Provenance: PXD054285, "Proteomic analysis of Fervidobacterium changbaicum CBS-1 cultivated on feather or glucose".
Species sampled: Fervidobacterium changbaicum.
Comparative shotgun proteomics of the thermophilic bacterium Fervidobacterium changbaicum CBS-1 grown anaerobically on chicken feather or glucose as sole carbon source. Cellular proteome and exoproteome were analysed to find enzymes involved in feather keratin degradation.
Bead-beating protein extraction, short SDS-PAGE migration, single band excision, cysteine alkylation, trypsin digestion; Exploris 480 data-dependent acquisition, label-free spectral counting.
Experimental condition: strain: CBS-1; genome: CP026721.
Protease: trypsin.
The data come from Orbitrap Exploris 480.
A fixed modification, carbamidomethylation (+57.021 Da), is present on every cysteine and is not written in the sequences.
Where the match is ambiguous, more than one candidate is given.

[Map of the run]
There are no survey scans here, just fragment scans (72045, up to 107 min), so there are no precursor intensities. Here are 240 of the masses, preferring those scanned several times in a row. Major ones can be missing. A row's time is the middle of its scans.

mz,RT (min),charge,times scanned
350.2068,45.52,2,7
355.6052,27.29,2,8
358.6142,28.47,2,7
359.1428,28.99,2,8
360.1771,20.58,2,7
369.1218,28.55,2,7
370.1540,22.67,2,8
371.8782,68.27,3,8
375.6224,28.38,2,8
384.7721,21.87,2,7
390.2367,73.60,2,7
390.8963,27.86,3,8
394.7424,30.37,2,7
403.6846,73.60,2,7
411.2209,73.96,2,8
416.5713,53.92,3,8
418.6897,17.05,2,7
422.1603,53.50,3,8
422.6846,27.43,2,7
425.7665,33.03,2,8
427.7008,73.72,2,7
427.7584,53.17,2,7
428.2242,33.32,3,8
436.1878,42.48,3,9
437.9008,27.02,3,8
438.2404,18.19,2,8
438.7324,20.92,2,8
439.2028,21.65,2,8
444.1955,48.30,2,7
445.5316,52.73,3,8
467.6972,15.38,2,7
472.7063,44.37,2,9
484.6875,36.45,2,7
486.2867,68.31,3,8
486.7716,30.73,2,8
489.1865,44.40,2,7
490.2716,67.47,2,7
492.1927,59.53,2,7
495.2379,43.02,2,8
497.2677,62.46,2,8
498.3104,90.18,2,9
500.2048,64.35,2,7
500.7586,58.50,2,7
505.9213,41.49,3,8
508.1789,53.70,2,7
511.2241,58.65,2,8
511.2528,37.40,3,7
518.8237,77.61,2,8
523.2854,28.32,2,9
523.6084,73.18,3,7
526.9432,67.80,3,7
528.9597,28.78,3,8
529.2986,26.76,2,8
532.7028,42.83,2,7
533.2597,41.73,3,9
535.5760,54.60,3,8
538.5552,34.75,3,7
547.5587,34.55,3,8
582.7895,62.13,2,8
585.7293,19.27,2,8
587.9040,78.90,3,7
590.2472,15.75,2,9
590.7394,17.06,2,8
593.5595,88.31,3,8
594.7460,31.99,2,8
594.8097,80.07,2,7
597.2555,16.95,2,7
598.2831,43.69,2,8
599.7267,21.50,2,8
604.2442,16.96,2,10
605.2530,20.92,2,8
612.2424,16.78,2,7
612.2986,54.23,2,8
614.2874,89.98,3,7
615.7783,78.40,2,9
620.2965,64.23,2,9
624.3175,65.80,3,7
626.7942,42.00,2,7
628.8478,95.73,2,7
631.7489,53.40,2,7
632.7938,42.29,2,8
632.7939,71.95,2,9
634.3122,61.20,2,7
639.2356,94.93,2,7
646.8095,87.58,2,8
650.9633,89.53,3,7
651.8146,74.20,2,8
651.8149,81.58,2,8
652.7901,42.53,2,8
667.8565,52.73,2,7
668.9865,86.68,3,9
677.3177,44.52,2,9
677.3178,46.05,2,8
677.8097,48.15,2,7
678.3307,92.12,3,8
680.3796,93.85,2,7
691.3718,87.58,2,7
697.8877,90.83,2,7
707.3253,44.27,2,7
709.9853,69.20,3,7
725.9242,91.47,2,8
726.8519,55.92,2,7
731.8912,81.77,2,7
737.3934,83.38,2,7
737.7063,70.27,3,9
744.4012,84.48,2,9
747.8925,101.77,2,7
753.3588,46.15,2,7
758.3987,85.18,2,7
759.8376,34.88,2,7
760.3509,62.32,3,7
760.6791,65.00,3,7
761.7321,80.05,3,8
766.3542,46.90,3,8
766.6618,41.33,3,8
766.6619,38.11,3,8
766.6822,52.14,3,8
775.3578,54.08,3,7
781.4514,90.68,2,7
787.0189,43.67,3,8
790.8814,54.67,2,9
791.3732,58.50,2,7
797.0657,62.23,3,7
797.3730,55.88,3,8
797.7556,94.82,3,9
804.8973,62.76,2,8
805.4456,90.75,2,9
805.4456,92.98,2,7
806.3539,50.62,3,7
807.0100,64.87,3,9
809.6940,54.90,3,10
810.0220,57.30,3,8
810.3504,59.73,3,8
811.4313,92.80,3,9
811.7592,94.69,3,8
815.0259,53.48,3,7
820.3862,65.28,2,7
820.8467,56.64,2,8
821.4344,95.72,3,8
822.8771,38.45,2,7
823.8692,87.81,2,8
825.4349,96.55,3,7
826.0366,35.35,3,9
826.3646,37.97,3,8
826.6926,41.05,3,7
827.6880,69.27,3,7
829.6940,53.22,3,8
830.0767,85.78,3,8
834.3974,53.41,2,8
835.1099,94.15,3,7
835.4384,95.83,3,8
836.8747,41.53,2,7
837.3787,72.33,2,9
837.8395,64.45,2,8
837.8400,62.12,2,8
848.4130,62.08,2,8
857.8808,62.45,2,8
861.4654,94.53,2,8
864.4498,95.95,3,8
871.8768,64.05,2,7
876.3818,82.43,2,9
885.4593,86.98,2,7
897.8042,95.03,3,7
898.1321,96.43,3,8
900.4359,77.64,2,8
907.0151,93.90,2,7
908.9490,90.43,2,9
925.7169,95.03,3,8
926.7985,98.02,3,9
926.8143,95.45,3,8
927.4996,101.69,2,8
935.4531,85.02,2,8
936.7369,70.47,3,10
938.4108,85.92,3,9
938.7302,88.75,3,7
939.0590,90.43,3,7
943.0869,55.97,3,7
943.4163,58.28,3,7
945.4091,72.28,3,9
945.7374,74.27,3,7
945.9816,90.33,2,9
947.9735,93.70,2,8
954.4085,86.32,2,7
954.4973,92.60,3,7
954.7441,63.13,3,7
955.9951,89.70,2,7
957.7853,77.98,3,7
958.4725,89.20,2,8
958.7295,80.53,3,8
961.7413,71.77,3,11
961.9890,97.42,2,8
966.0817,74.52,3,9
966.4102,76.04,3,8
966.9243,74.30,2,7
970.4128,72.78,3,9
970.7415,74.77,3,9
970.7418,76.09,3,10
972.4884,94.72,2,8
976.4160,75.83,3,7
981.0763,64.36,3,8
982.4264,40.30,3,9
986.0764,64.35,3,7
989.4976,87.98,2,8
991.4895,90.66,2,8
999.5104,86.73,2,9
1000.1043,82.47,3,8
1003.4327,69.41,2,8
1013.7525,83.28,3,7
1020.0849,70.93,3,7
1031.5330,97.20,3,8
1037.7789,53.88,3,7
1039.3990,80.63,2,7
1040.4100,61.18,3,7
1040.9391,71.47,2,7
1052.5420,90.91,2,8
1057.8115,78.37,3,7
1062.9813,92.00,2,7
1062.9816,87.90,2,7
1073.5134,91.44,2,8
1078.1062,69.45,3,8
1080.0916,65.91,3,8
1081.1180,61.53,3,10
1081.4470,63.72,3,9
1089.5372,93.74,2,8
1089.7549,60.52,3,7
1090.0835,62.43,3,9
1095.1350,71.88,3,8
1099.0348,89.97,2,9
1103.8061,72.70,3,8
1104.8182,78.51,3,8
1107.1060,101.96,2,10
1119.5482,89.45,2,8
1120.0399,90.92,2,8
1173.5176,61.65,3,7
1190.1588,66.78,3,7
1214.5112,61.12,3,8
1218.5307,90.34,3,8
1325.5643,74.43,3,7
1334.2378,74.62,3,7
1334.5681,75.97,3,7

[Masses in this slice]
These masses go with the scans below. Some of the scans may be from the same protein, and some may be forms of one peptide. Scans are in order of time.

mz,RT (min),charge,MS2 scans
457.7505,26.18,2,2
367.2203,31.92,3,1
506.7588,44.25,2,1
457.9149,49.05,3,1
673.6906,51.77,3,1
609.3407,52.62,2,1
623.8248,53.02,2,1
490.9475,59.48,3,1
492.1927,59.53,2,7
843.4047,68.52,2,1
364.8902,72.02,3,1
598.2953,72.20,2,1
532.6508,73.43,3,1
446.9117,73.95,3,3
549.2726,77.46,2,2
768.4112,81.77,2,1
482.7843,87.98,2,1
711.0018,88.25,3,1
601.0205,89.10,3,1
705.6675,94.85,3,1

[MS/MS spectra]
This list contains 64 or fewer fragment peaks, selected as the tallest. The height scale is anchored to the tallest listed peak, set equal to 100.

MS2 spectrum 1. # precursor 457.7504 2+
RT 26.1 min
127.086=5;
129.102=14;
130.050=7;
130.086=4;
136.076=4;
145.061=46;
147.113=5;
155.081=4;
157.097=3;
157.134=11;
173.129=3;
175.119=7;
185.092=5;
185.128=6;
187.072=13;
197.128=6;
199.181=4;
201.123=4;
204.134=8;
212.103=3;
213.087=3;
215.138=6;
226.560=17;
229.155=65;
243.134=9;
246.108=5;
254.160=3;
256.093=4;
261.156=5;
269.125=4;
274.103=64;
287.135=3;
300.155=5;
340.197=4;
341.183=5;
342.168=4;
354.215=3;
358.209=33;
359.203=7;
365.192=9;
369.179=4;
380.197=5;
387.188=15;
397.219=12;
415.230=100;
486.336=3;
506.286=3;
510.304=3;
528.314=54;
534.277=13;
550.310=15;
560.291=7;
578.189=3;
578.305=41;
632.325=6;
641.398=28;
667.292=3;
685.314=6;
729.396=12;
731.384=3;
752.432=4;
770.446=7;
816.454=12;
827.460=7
Interpretation: SGELIGPGGK [0.99]
Ions assigned:
127.086 int. GP-28
129.102 y1-18
130.086 y1-17
145.061 b2
147.113 y1
155.081 int. GP
187.072 int. GE
204.134 y2
212.103 int. GPG
215.138 int. EL-28
243.134 int. EL
246.108 a3
256.093 b3-18
261.156 y3
269.125 int. GPGG
274.103 b3
300.155 int. GEL
340.197 y4-18
341.183 y4-17
358.209 y4
369.179 b4-18
387.188 b4
415.230 y5
528.314 y6
641.398 y7
752.432 y8-18
770.446 y8
827.460 y9

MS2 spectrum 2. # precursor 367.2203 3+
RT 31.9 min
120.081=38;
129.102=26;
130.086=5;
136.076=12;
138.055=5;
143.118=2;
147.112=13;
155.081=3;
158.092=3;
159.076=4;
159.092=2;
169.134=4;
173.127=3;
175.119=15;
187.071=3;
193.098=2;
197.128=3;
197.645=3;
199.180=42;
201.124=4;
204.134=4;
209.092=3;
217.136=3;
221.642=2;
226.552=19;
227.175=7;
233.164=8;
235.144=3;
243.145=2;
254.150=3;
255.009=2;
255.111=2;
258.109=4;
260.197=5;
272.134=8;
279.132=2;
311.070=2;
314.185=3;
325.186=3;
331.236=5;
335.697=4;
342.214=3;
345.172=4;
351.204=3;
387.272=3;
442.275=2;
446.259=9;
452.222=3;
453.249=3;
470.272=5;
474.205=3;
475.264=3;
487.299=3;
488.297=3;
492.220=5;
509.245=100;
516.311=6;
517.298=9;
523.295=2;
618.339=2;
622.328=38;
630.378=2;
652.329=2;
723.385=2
Interpretation: NKVQLADALK [0.90]
Ions assigned:
129.102 y1-18
130.086 y1-17
147.112 y1
243.145 b2
260.197 y2
325.186 b3-17
331.236 y3
342.214 b3
442.275 a4
446.259 y4
453.249 b4-17
470.272 b4
517.298 y5
630.378 y6

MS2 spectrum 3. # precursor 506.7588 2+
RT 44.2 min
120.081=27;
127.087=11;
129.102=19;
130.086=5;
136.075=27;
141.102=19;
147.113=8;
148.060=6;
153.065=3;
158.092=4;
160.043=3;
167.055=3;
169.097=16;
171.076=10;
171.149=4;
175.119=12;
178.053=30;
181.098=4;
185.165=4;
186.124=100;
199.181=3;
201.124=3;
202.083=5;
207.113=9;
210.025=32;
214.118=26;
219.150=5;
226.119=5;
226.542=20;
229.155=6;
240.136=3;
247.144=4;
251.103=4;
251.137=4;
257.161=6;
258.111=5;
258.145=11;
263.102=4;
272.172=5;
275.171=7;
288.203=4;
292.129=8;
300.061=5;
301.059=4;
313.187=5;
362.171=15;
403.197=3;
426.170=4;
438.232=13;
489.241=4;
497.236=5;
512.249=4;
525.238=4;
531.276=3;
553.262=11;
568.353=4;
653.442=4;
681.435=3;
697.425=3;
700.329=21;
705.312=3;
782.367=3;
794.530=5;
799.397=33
Interpretation: NVVFDYQK [0.99]
Ions assigned:
120.081 imm. F
129.102 y1-18
130.086 y1-17
136.075 imm. Y
147.113 y1
186.124 a2
214.118 b2
219.150 int. VF-28
247.144 int. VF
257.161 y2-18
258.145 y2-17
263.102 int. FD
275.171 y2
292.129 int. YQ
313.187 b3
362.171 int. VFD
438.232 y3
525.238 int. VFDY
553.262 y4
700.329 y5
782.367 y6-17
799.397 y6

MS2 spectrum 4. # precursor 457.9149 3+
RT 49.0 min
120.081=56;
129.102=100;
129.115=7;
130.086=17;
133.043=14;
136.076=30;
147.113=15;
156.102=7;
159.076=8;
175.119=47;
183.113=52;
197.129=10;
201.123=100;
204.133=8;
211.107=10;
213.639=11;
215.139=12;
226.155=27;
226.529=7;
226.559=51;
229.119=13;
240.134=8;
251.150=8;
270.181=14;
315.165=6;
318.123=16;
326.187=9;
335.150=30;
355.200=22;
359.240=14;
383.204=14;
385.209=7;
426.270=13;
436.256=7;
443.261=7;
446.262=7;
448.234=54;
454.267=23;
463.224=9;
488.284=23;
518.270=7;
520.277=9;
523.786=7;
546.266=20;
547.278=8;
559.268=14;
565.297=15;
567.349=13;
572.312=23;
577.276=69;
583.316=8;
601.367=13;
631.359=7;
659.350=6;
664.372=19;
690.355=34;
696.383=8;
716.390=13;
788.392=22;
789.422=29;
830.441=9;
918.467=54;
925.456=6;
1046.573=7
Interpretation: EVPKEVLEICR [0.99]
Ions assigned:
129.115 imm. R
133.043 imm. C(cam)
175.119 y1
197.129 int. VP
201.123 a2
211.107 b2-18
226.155 int. PK
229.119 b2
318.123 y2-17
335.150 y2
355.200 int. PKE
426.270 a4
436.256 b4-18
448.234 y3
454.267 b4
523.786 y8^2
559.268 y4-18
565.297 b5-18
567.349 int. PKEVL
572.312 y9^2
577.276 y4
583.316 b5
664.372 b6-18
690.355 y5
789.422 y6
918.467 y7
1046.573 y8

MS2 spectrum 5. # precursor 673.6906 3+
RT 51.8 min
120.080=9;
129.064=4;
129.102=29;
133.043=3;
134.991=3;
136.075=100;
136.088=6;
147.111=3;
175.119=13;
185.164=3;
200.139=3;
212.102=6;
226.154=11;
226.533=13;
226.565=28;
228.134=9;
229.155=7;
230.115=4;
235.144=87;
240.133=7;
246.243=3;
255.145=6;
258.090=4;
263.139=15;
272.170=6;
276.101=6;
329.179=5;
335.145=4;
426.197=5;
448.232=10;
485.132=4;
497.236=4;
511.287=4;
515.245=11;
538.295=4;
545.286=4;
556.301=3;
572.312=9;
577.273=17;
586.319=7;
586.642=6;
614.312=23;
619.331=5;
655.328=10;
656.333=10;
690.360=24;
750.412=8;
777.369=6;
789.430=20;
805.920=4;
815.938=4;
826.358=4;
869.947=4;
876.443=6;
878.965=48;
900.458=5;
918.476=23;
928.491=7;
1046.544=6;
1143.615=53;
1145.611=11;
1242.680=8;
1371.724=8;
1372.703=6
Relative to scan 4, the neutral mass is about 647.33 Da heavier. The peaks in common include that scan's y1, y2, y3, y4, y5, y6, y7 and y9^2. Moved by the same mass: scan 4's b2 to 876.443 (b8 here).
Interpretation: YVGAEKEVPKEVLEICR [0.99]
Ions assigned:
129.064 int. GA
133.043 imm. C(cam)
136.075 imm. Y
175.119 y1
226.154 int. PK
228.134 int. VGA
235.144 a2
263.139 b2
329.179 int. AEK
335.145 y2
448.232 y3
572.312 y9^2
577.273 y4
619.331 y16^3
690.360 y5
750.412 y12^2
777.369 b7
789.430 y6
805.920 y13-18^2
869.947 y15-18^2
876.443 b8
878.965 y15^2
900.458 y7-18
918.476 y7
928.491 y16^2
1143.615 y9
1242.680 y10
1371.724 y11

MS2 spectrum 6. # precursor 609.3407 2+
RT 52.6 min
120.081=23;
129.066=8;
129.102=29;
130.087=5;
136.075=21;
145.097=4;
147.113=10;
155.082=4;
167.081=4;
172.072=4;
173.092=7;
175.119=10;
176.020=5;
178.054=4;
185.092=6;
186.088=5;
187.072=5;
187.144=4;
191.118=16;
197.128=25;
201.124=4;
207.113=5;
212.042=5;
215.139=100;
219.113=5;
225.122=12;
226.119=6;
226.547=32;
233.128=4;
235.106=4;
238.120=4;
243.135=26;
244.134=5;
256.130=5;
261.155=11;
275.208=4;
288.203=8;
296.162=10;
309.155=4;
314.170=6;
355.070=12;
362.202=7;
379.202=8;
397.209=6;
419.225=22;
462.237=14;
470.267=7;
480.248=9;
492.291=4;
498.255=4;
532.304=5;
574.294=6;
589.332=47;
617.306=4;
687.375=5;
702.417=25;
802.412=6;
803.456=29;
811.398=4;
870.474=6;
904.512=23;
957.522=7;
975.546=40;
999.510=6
Interpretation: EIATTLGLGTNK [0.99]
Ions assigned:
129.102 y1-18
130.087 y1-17
145.097 int. AT-28
147.113 y1
155.082 int. AT-18
173.092 int. AT
215.139 a2
225.122 b2-18
243.135 b2
244.134 y2-17
261.155 y2
296.162 b3-18
314.170 b3
362.202 y3
397.209 b4-18
419.225 y4
498.255 b5-18
532.304 y5
589.332 y6
702.417 y7
803.456 y8
904.512 y9
957.522 b10
975.546 y10

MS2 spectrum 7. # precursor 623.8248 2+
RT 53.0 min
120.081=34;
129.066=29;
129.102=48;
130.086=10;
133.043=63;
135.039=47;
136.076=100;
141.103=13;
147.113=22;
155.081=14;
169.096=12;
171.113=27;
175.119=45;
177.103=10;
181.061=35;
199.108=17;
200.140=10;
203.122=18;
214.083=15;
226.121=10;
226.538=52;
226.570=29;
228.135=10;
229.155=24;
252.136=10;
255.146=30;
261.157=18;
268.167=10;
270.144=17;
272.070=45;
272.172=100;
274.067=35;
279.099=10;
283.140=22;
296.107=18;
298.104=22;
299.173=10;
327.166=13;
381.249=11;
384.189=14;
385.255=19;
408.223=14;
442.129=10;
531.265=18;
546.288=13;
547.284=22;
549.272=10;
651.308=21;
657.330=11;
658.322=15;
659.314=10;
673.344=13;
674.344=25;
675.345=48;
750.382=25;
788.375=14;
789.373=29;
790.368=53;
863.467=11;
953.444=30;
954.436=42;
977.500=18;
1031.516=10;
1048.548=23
Interpretation: TPANIVNEFNK [0.99]
Ions assigned:
120.081 imm. F
129.102 y1-18
130.086 y1-17
147.113 y1
171.113 a2
199.108 b2
252.136 b3-18
261.157 y2
270.144 b3
384.189 b4
408.223 y3
651.308 y5
750.382 y6
863.467 y7
977.500 y8
1031.516 y9-17
1048.548 y9

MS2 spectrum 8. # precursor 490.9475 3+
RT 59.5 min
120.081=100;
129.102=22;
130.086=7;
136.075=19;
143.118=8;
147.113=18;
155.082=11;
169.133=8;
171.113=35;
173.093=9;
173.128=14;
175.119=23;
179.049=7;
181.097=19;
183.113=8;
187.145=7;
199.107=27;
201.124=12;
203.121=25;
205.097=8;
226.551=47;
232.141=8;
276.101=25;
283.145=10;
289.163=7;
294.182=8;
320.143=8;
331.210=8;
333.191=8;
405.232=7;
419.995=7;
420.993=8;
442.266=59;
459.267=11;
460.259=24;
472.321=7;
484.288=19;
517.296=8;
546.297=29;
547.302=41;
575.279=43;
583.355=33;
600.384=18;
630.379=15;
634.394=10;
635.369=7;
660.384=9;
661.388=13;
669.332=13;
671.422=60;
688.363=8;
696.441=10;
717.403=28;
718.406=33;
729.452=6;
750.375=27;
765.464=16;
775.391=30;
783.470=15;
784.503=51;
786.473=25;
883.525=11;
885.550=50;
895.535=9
Interpretation: VRVEVISIDEVGR [0.99]
Ions assigned:
120.081 b2-17^2
175.119 y1
232.141 y2
331.210 y3
484.288 b4
575.279 y5
583.355 b5
688.363 y6
696.441 b6
765.464 b7-18
775.391 y7
783.470 b7

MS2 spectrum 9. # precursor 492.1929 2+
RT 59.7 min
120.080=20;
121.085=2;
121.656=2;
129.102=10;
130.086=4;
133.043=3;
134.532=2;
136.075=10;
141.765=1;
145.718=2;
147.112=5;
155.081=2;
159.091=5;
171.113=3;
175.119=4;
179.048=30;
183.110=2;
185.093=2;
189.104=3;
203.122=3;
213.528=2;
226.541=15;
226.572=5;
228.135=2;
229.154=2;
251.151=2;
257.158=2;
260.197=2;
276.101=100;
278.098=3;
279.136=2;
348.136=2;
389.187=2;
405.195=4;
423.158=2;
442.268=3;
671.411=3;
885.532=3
Interpretation: unidentified

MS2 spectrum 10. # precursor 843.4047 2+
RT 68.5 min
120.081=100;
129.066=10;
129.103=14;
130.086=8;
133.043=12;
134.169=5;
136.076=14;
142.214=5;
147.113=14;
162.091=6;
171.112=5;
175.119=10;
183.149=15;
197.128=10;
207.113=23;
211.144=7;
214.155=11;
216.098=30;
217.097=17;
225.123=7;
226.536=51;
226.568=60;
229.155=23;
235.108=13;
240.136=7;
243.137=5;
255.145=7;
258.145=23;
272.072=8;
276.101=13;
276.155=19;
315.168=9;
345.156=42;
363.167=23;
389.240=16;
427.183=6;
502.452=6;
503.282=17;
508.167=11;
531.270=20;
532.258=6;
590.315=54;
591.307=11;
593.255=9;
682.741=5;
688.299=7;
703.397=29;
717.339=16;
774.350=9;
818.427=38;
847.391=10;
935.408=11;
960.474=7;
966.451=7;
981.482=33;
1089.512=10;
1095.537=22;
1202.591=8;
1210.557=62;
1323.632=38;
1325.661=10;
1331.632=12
Interpretation: FSQLDNYDISNIEK [0.99]
Ions assigned:
120.081 imm. F
129.103 y1-18
130.086 y1-17
136.076 imm. Y
147.113 y1
207.113 a2
216.098 int. SQ
217.097 b2-18
235.108 b2
258.145 y2-18
276.155 y2
315.168 int. ISN
345.156 b3-18
363.167 b3
389.240 y3
503.282 y4
508.167 int. DNYD
590.315 y5
688.299 b6-17
703.397 y6
818.427 y7
981.482 y8
1095.537 y9
1210.557 y10
1323.632 y11

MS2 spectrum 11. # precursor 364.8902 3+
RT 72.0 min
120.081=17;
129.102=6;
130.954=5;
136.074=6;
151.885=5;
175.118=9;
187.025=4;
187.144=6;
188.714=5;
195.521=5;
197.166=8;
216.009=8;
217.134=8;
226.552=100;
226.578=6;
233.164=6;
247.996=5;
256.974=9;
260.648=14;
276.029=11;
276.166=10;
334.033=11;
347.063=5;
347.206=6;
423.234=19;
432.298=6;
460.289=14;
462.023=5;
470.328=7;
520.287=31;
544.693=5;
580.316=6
Interpretation: KFALLPFTR [0.99]
Ions assigned:
120.081 imm. F
175.118 y1
260.648 y4^2
276.166 b2
347.206 b3
423.234 y3
432.298 a4
460.289 b4
520.287 y4

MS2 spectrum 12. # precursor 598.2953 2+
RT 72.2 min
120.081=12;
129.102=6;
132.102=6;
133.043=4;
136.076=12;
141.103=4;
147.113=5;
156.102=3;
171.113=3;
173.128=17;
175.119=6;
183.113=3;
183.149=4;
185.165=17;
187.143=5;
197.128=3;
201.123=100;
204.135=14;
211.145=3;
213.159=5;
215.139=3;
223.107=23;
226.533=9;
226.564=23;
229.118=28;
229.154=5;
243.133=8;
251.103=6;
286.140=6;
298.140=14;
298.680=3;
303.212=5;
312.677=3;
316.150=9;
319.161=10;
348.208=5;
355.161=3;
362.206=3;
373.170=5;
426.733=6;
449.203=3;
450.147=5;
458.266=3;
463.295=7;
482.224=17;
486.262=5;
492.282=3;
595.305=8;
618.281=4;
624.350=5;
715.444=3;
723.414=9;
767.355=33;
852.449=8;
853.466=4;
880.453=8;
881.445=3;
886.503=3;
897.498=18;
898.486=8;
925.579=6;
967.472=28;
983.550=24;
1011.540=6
Interpretation: DISIGDIYDGK [0.99]
Ions assigned:
129.102 y1-18
136.076 imm. Y
147.113 y1
171.113 int. IG
201.123 a2
204.135 y2
229.118 b2
286.140 int. IGD
298.140 b3-18
316.150 b3
319.161 y3
373.170 int. SIGD
449.203 int. GDIY
482.224 y4
595.305 y5
767.355 y7
967.472 y9

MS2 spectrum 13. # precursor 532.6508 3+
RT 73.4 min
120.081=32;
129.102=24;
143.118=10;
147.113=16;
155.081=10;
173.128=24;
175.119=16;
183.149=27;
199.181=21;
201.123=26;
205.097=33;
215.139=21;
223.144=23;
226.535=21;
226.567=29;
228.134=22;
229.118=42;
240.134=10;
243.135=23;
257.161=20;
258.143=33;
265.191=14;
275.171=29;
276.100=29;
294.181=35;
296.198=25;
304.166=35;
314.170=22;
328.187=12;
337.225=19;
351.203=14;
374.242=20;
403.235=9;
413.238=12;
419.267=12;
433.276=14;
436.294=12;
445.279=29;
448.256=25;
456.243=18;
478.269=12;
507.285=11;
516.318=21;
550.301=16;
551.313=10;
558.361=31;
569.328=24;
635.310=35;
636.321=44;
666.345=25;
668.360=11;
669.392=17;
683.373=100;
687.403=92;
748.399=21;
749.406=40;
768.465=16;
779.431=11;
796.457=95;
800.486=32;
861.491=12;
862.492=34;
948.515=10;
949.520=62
Interpretation: KPETINIIELAVQK [0.99]
Ions assigned:
129.102 y1-18
147.113 y1
223.144 y4^2
257.161 y2-18
258.143 y2-17
275.171 y2
314.170 int. ELA
374.242 y3
413.238 int. ELAV
445.279 y4
456.243 b4
551.313 b5-18
558.361 y5
569.328 b5
666.345 b6-17
668.360 int. PETINI
669.392 y6-18
683.373 b6
687.403 y6
768.465 a7
779.431 b7-17
796.457 b7
800.486 y7

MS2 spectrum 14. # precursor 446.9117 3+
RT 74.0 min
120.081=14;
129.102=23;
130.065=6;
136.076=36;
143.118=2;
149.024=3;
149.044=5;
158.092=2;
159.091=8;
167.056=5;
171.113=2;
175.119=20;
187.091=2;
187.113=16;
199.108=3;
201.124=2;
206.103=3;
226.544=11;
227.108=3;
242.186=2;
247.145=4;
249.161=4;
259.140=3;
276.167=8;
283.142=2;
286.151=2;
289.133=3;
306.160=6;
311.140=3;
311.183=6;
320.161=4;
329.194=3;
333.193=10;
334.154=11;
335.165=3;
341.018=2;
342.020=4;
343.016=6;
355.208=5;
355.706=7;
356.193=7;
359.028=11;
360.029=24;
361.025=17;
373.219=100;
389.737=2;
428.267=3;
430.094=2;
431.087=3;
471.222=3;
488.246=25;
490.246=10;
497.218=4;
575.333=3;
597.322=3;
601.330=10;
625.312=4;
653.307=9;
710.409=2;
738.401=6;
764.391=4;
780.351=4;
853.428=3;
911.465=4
Interpretation: IKWFYIDPTR [0.99]
Ions assigned:
120.081 imm. F
136.076 imm. Y
158.092 y1-17
159.091 imm. W
171.113 int. PT-28
175.119 y1
187.113 y3^2
199.108 int. PT
242.186 b2
259.140 y2-17
276.167 y2
283.142 int. FY-28
306.160 int. WF-28
311.140 int. FY
334.154 int. WF
355.208 y3-18
356.193 y3-17
373.219 y3
428.267 b3
471.222 y4-17
488.246 y4
497.218 int. WFY
575.333 b4
601.330 y5
625.312 int. KWFY
738.401 b5
764.391 y6
911.465 y7

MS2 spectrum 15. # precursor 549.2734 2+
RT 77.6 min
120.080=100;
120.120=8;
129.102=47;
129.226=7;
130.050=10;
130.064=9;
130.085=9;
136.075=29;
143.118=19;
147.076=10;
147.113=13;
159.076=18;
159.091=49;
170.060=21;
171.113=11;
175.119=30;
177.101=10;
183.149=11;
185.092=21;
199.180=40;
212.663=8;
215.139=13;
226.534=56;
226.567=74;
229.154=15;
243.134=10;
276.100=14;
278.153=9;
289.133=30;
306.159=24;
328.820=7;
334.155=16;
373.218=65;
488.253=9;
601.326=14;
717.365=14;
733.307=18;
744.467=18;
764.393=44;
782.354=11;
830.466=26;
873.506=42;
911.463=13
Relative to scan 14, the neutral mass is about 241.18 Da lighter. Recurring here: that scan's y1, y3, y4, y5, y6 and y7. Moved by the same mass: scan 14's b4 to 334.155 (b2 here).
Interpretation: WFYIDPTR [0.99]
Ions assigned:
120.080 imm. F
136.075 imm. Y
159.091 imm. W
175.119 y1
306.159 a2
334.155 b2
373.218 y3
488.253 y4
601.326 y5
764.393 y6
911.463 y7

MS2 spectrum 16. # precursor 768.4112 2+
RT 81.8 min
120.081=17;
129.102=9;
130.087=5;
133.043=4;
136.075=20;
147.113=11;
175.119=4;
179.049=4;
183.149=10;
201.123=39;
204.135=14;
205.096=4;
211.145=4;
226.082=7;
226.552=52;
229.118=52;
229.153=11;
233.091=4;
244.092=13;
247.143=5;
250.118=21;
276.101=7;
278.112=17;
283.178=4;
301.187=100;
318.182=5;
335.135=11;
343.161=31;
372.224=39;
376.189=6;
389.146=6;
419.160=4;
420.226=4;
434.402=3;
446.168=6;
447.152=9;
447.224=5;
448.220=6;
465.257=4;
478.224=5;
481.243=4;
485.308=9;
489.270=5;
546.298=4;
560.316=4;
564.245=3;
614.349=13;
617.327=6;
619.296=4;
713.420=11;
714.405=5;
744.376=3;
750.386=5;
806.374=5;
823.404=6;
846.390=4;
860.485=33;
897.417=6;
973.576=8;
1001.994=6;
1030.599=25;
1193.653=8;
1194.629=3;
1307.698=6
Interpretation: VENYGIFVEIAPGK [0.99]
Ions assigned:
120.081 imm. F
129.102 y1-18
130.087 y1-17
136.075 imm. Y
147.113 y1
201.123 a2
204.135 y2
226.082 int. EN-18
229.118 b2
244.092 int. EN
247.143 int. FV
250.118 int. NY-28
278.112 int. NY
283.178 y3-18
301.187 y3
318.182 int. GIF
335.135 int. NYG
343.161 b3
372.224 y4
376.189 int. FVE
448.220 int. NYGI
481.243 int. YGIF
485.308 y5
489.270 int. IFVE
614.349 y6
713.420 y7
806.374 b7-17
823.404 b7
860.485 y8
973.576 y9
1030.599 y10
1193.653 y11
1307.698 y12

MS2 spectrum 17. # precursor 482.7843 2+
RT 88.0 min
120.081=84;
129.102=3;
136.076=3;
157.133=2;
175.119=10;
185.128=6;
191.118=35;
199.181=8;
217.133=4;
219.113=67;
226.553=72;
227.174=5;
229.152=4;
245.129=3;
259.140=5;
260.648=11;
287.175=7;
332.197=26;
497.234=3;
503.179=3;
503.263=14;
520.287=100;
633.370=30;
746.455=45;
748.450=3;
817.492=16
Relative to scan 11, the neutral mass is about 128.09 Da lighter. Shared peaks include that scan's y1, y4 and y4^2. Moved by the same mass: scan 11's b3 to 219.113 (b2 here), b4 to 332.197 (b3 here).
Interpretation: FALLPFTR [0.99]
Ions assigned:
120.081 imm. F
157.133 int. AL-28
175.119 y1
185.128 int. AL
191.118 a2
199.181 int. LL-28
217.133 int. PF-28
219.113 b2
227.174 int. LL
245.129 int. PF
259.140 y2-17
260.648 y4^2
332.197 b3
503.263 y4-17
520.287 y4
633.370 y5
746.455 y6
817.492 y7

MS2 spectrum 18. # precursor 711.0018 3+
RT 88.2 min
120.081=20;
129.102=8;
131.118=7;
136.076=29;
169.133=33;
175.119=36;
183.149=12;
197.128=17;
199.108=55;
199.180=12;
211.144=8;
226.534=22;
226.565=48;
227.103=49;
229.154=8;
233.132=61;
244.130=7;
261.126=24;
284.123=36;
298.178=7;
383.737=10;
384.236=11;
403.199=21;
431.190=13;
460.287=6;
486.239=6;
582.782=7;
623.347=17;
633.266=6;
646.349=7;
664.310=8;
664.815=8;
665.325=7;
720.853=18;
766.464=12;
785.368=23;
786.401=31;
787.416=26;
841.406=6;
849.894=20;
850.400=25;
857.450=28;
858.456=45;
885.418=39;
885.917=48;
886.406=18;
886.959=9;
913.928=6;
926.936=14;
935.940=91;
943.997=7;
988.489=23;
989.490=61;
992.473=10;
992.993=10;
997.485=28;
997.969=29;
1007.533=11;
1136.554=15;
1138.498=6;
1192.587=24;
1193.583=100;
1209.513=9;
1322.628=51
Interpretation: M[+15.9949]LTAEELYNQFEEWRR [0.99]
Ions assigned:
120.081 imm. F
136.076 imm. Y
175.119 y1
197.128 b2-64
233.132 a2
261.126 b2
298.178 b3-64
582.782 y8^2
646.349 y4
664.310 y9^2
664.815 y9^2 isotope
720.853 y10^2
785.368 y11^2
849.894 y12^2
850.400 y12^2 isotope
885.418 y13^2
885.917 y13^2 isotope
926.936 y14-18^2
935.940 y14^2
992.473 y15^2

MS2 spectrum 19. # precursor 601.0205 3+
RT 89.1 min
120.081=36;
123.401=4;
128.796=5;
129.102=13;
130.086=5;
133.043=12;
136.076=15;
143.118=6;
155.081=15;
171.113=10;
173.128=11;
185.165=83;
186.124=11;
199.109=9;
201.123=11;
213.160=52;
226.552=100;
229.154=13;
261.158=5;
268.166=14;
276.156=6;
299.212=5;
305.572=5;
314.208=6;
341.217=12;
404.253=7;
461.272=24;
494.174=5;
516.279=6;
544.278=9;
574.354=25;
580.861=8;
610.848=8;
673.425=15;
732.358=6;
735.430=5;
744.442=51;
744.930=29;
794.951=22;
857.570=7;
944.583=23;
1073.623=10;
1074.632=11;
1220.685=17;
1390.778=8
Interpretation: LVTPGLFESIAVLGKEK [0.99]
Ions assigned:
120.081 imm. F
129.102 y1-18
130.086 y1-17
143.118 int. GL-28
155.081 int. PG
171.113 int. GL
173.128 int. VT-28
185.165 a2
186.124 int. GK
199.109 int. TP
201.123 int. VT
213.160 b2
261.158 int. LF
268.166 int. PGL
276.156 y2
314.208 b3
341.217 int. AVLG
404.253 y3
461.272 y4
544.278 int. PGLFE
574.354 y5
610.848 y11^2
673.425 y6
735.430 y14-18^2
794.951 y15^2
944.583 y9
1073.623 y10
1074.632 y10 isotope
1220.685 y11
1390.778 y13

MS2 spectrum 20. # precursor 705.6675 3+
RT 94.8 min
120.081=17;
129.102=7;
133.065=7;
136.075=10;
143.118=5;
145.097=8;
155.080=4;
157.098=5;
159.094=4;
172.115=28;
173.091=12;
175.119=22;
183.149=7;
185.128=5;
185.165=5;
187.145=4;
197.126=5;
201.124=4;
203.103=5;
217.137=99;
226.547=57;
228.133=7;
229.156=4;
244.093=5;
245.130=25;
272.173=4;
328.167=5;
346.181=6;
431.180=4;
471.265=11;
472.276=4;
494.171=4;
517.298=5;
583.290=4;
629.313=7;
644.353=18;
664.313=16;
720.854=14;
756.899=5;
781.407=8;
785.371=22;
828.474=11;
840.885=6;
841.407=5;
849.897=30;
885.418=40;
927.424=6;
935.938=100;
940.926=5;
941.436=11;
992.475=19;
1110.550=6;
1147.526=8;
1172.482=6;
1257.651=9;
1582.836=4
Relative to scan 18, the neutral mass is about 16.00 Da lighter. Recurring here: that scan's y1, y9^2, y10^2, y11^2, y12^2, y13^2, y14^2 and y15^2. Shifted by that mass: scan 18's b2 to 245.130.
Interpretation: MLTAEELYNQFEEWRR [0.99]
Ions assigned:
120.081 imm. F
136.075 imm. Y
145.097 int. TA-28
155.080 int. TA-18
159.094 imm. W
173.091 int. TA
175.119 y1
217.137 a2
245.130 b2
328.167 b3-18
346.181 b3
431.180 int. TAEE
517.298 y3
629.313 y4-17
664.313 y9^2
720.854 y10^2
785.371 y11^2
840.885 y12-18^2
849.897 y12^2
885.418 y13^2
927.424 y14-17^2
935.938 y14^2
992.475 y15^2
1147.526 y8-17

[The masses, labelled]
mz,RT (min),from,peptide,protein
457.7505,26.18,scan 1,SGELIGPGGK,pnp
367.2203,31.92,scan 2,NKVQLADALK,phosphoribosylamine--glycine ligase (A0ABX5QSS5)
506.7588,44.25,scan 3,NVVFDYQK,gltX
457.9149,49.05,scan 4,EVPKEVLEICR,gltX
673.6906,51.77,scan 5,YVGAEKEVPKEVLEICR,gltX
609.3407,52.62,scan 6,EIATTLGLGTNK,gltX
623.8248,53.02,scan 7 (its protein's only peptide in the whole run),TPANIVNEFNK,Tripartite tricarboxylate transporter substrate binding protein (A0ABX5QTD9) (rests on one peptide)
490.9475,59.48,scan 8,VRVEVISIDEVGR,pnp
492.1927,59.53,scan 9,unknown,-
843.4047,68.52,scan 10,FSQLDNYDISNIEK,gltX
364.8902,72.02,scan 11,KFALLPFTR,phosphoribosylamine--glycine ligase (A0ABX5QSS5)
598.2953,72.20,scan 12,DISIGDIYDGK,pnp
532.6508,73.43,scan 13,KPETINIIELAVQK,gltX
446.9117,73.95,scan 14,IKWFYIDPTR,pnp
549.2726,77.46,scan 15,WFYIDPTR,pnp
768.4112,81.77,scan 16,VENYGIFVEIAPGK,pnp
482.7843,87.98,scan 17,FALLPFTR,phosphoribosylamine--glycine ligase (A0ABX5QSS5)
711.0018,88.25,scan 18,M[+15.9949]LTAEELYNQFEEWRR,gltX
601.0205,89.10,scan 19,LVTPGLFESIAVLGKEK,gltX
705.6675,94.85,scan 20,MLTAEELYNQFEEWRR,gltX

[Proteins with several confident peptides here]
- Scans 1, 8, 12, 14, 15 and 16: 6 peptides of Polyribonucleotide nucleotidyltransferase (pnp, A0ABX5QTR9). These scans cover residues 560-579, 624-634, 638-651 and 674-686 of its 694 residues.
- Scans 2, 11 and 17: 3 peptides of phosphoribosylamine--glycine ligase (CBS1_07395, A0ABX5QSS5). These scans cover residues 120-129 and 198-206 of its 410 residues.
- Scans 3, 4, 5, 6, 10, 13, 18, 19 and 20: 8 peptides of Glutamate--tRNA ligase (gltX, A0ABX5QQH4). These scans cover residues 285-292, 303-335, 369-396, 400-411 and 424-440 of its 457 residues.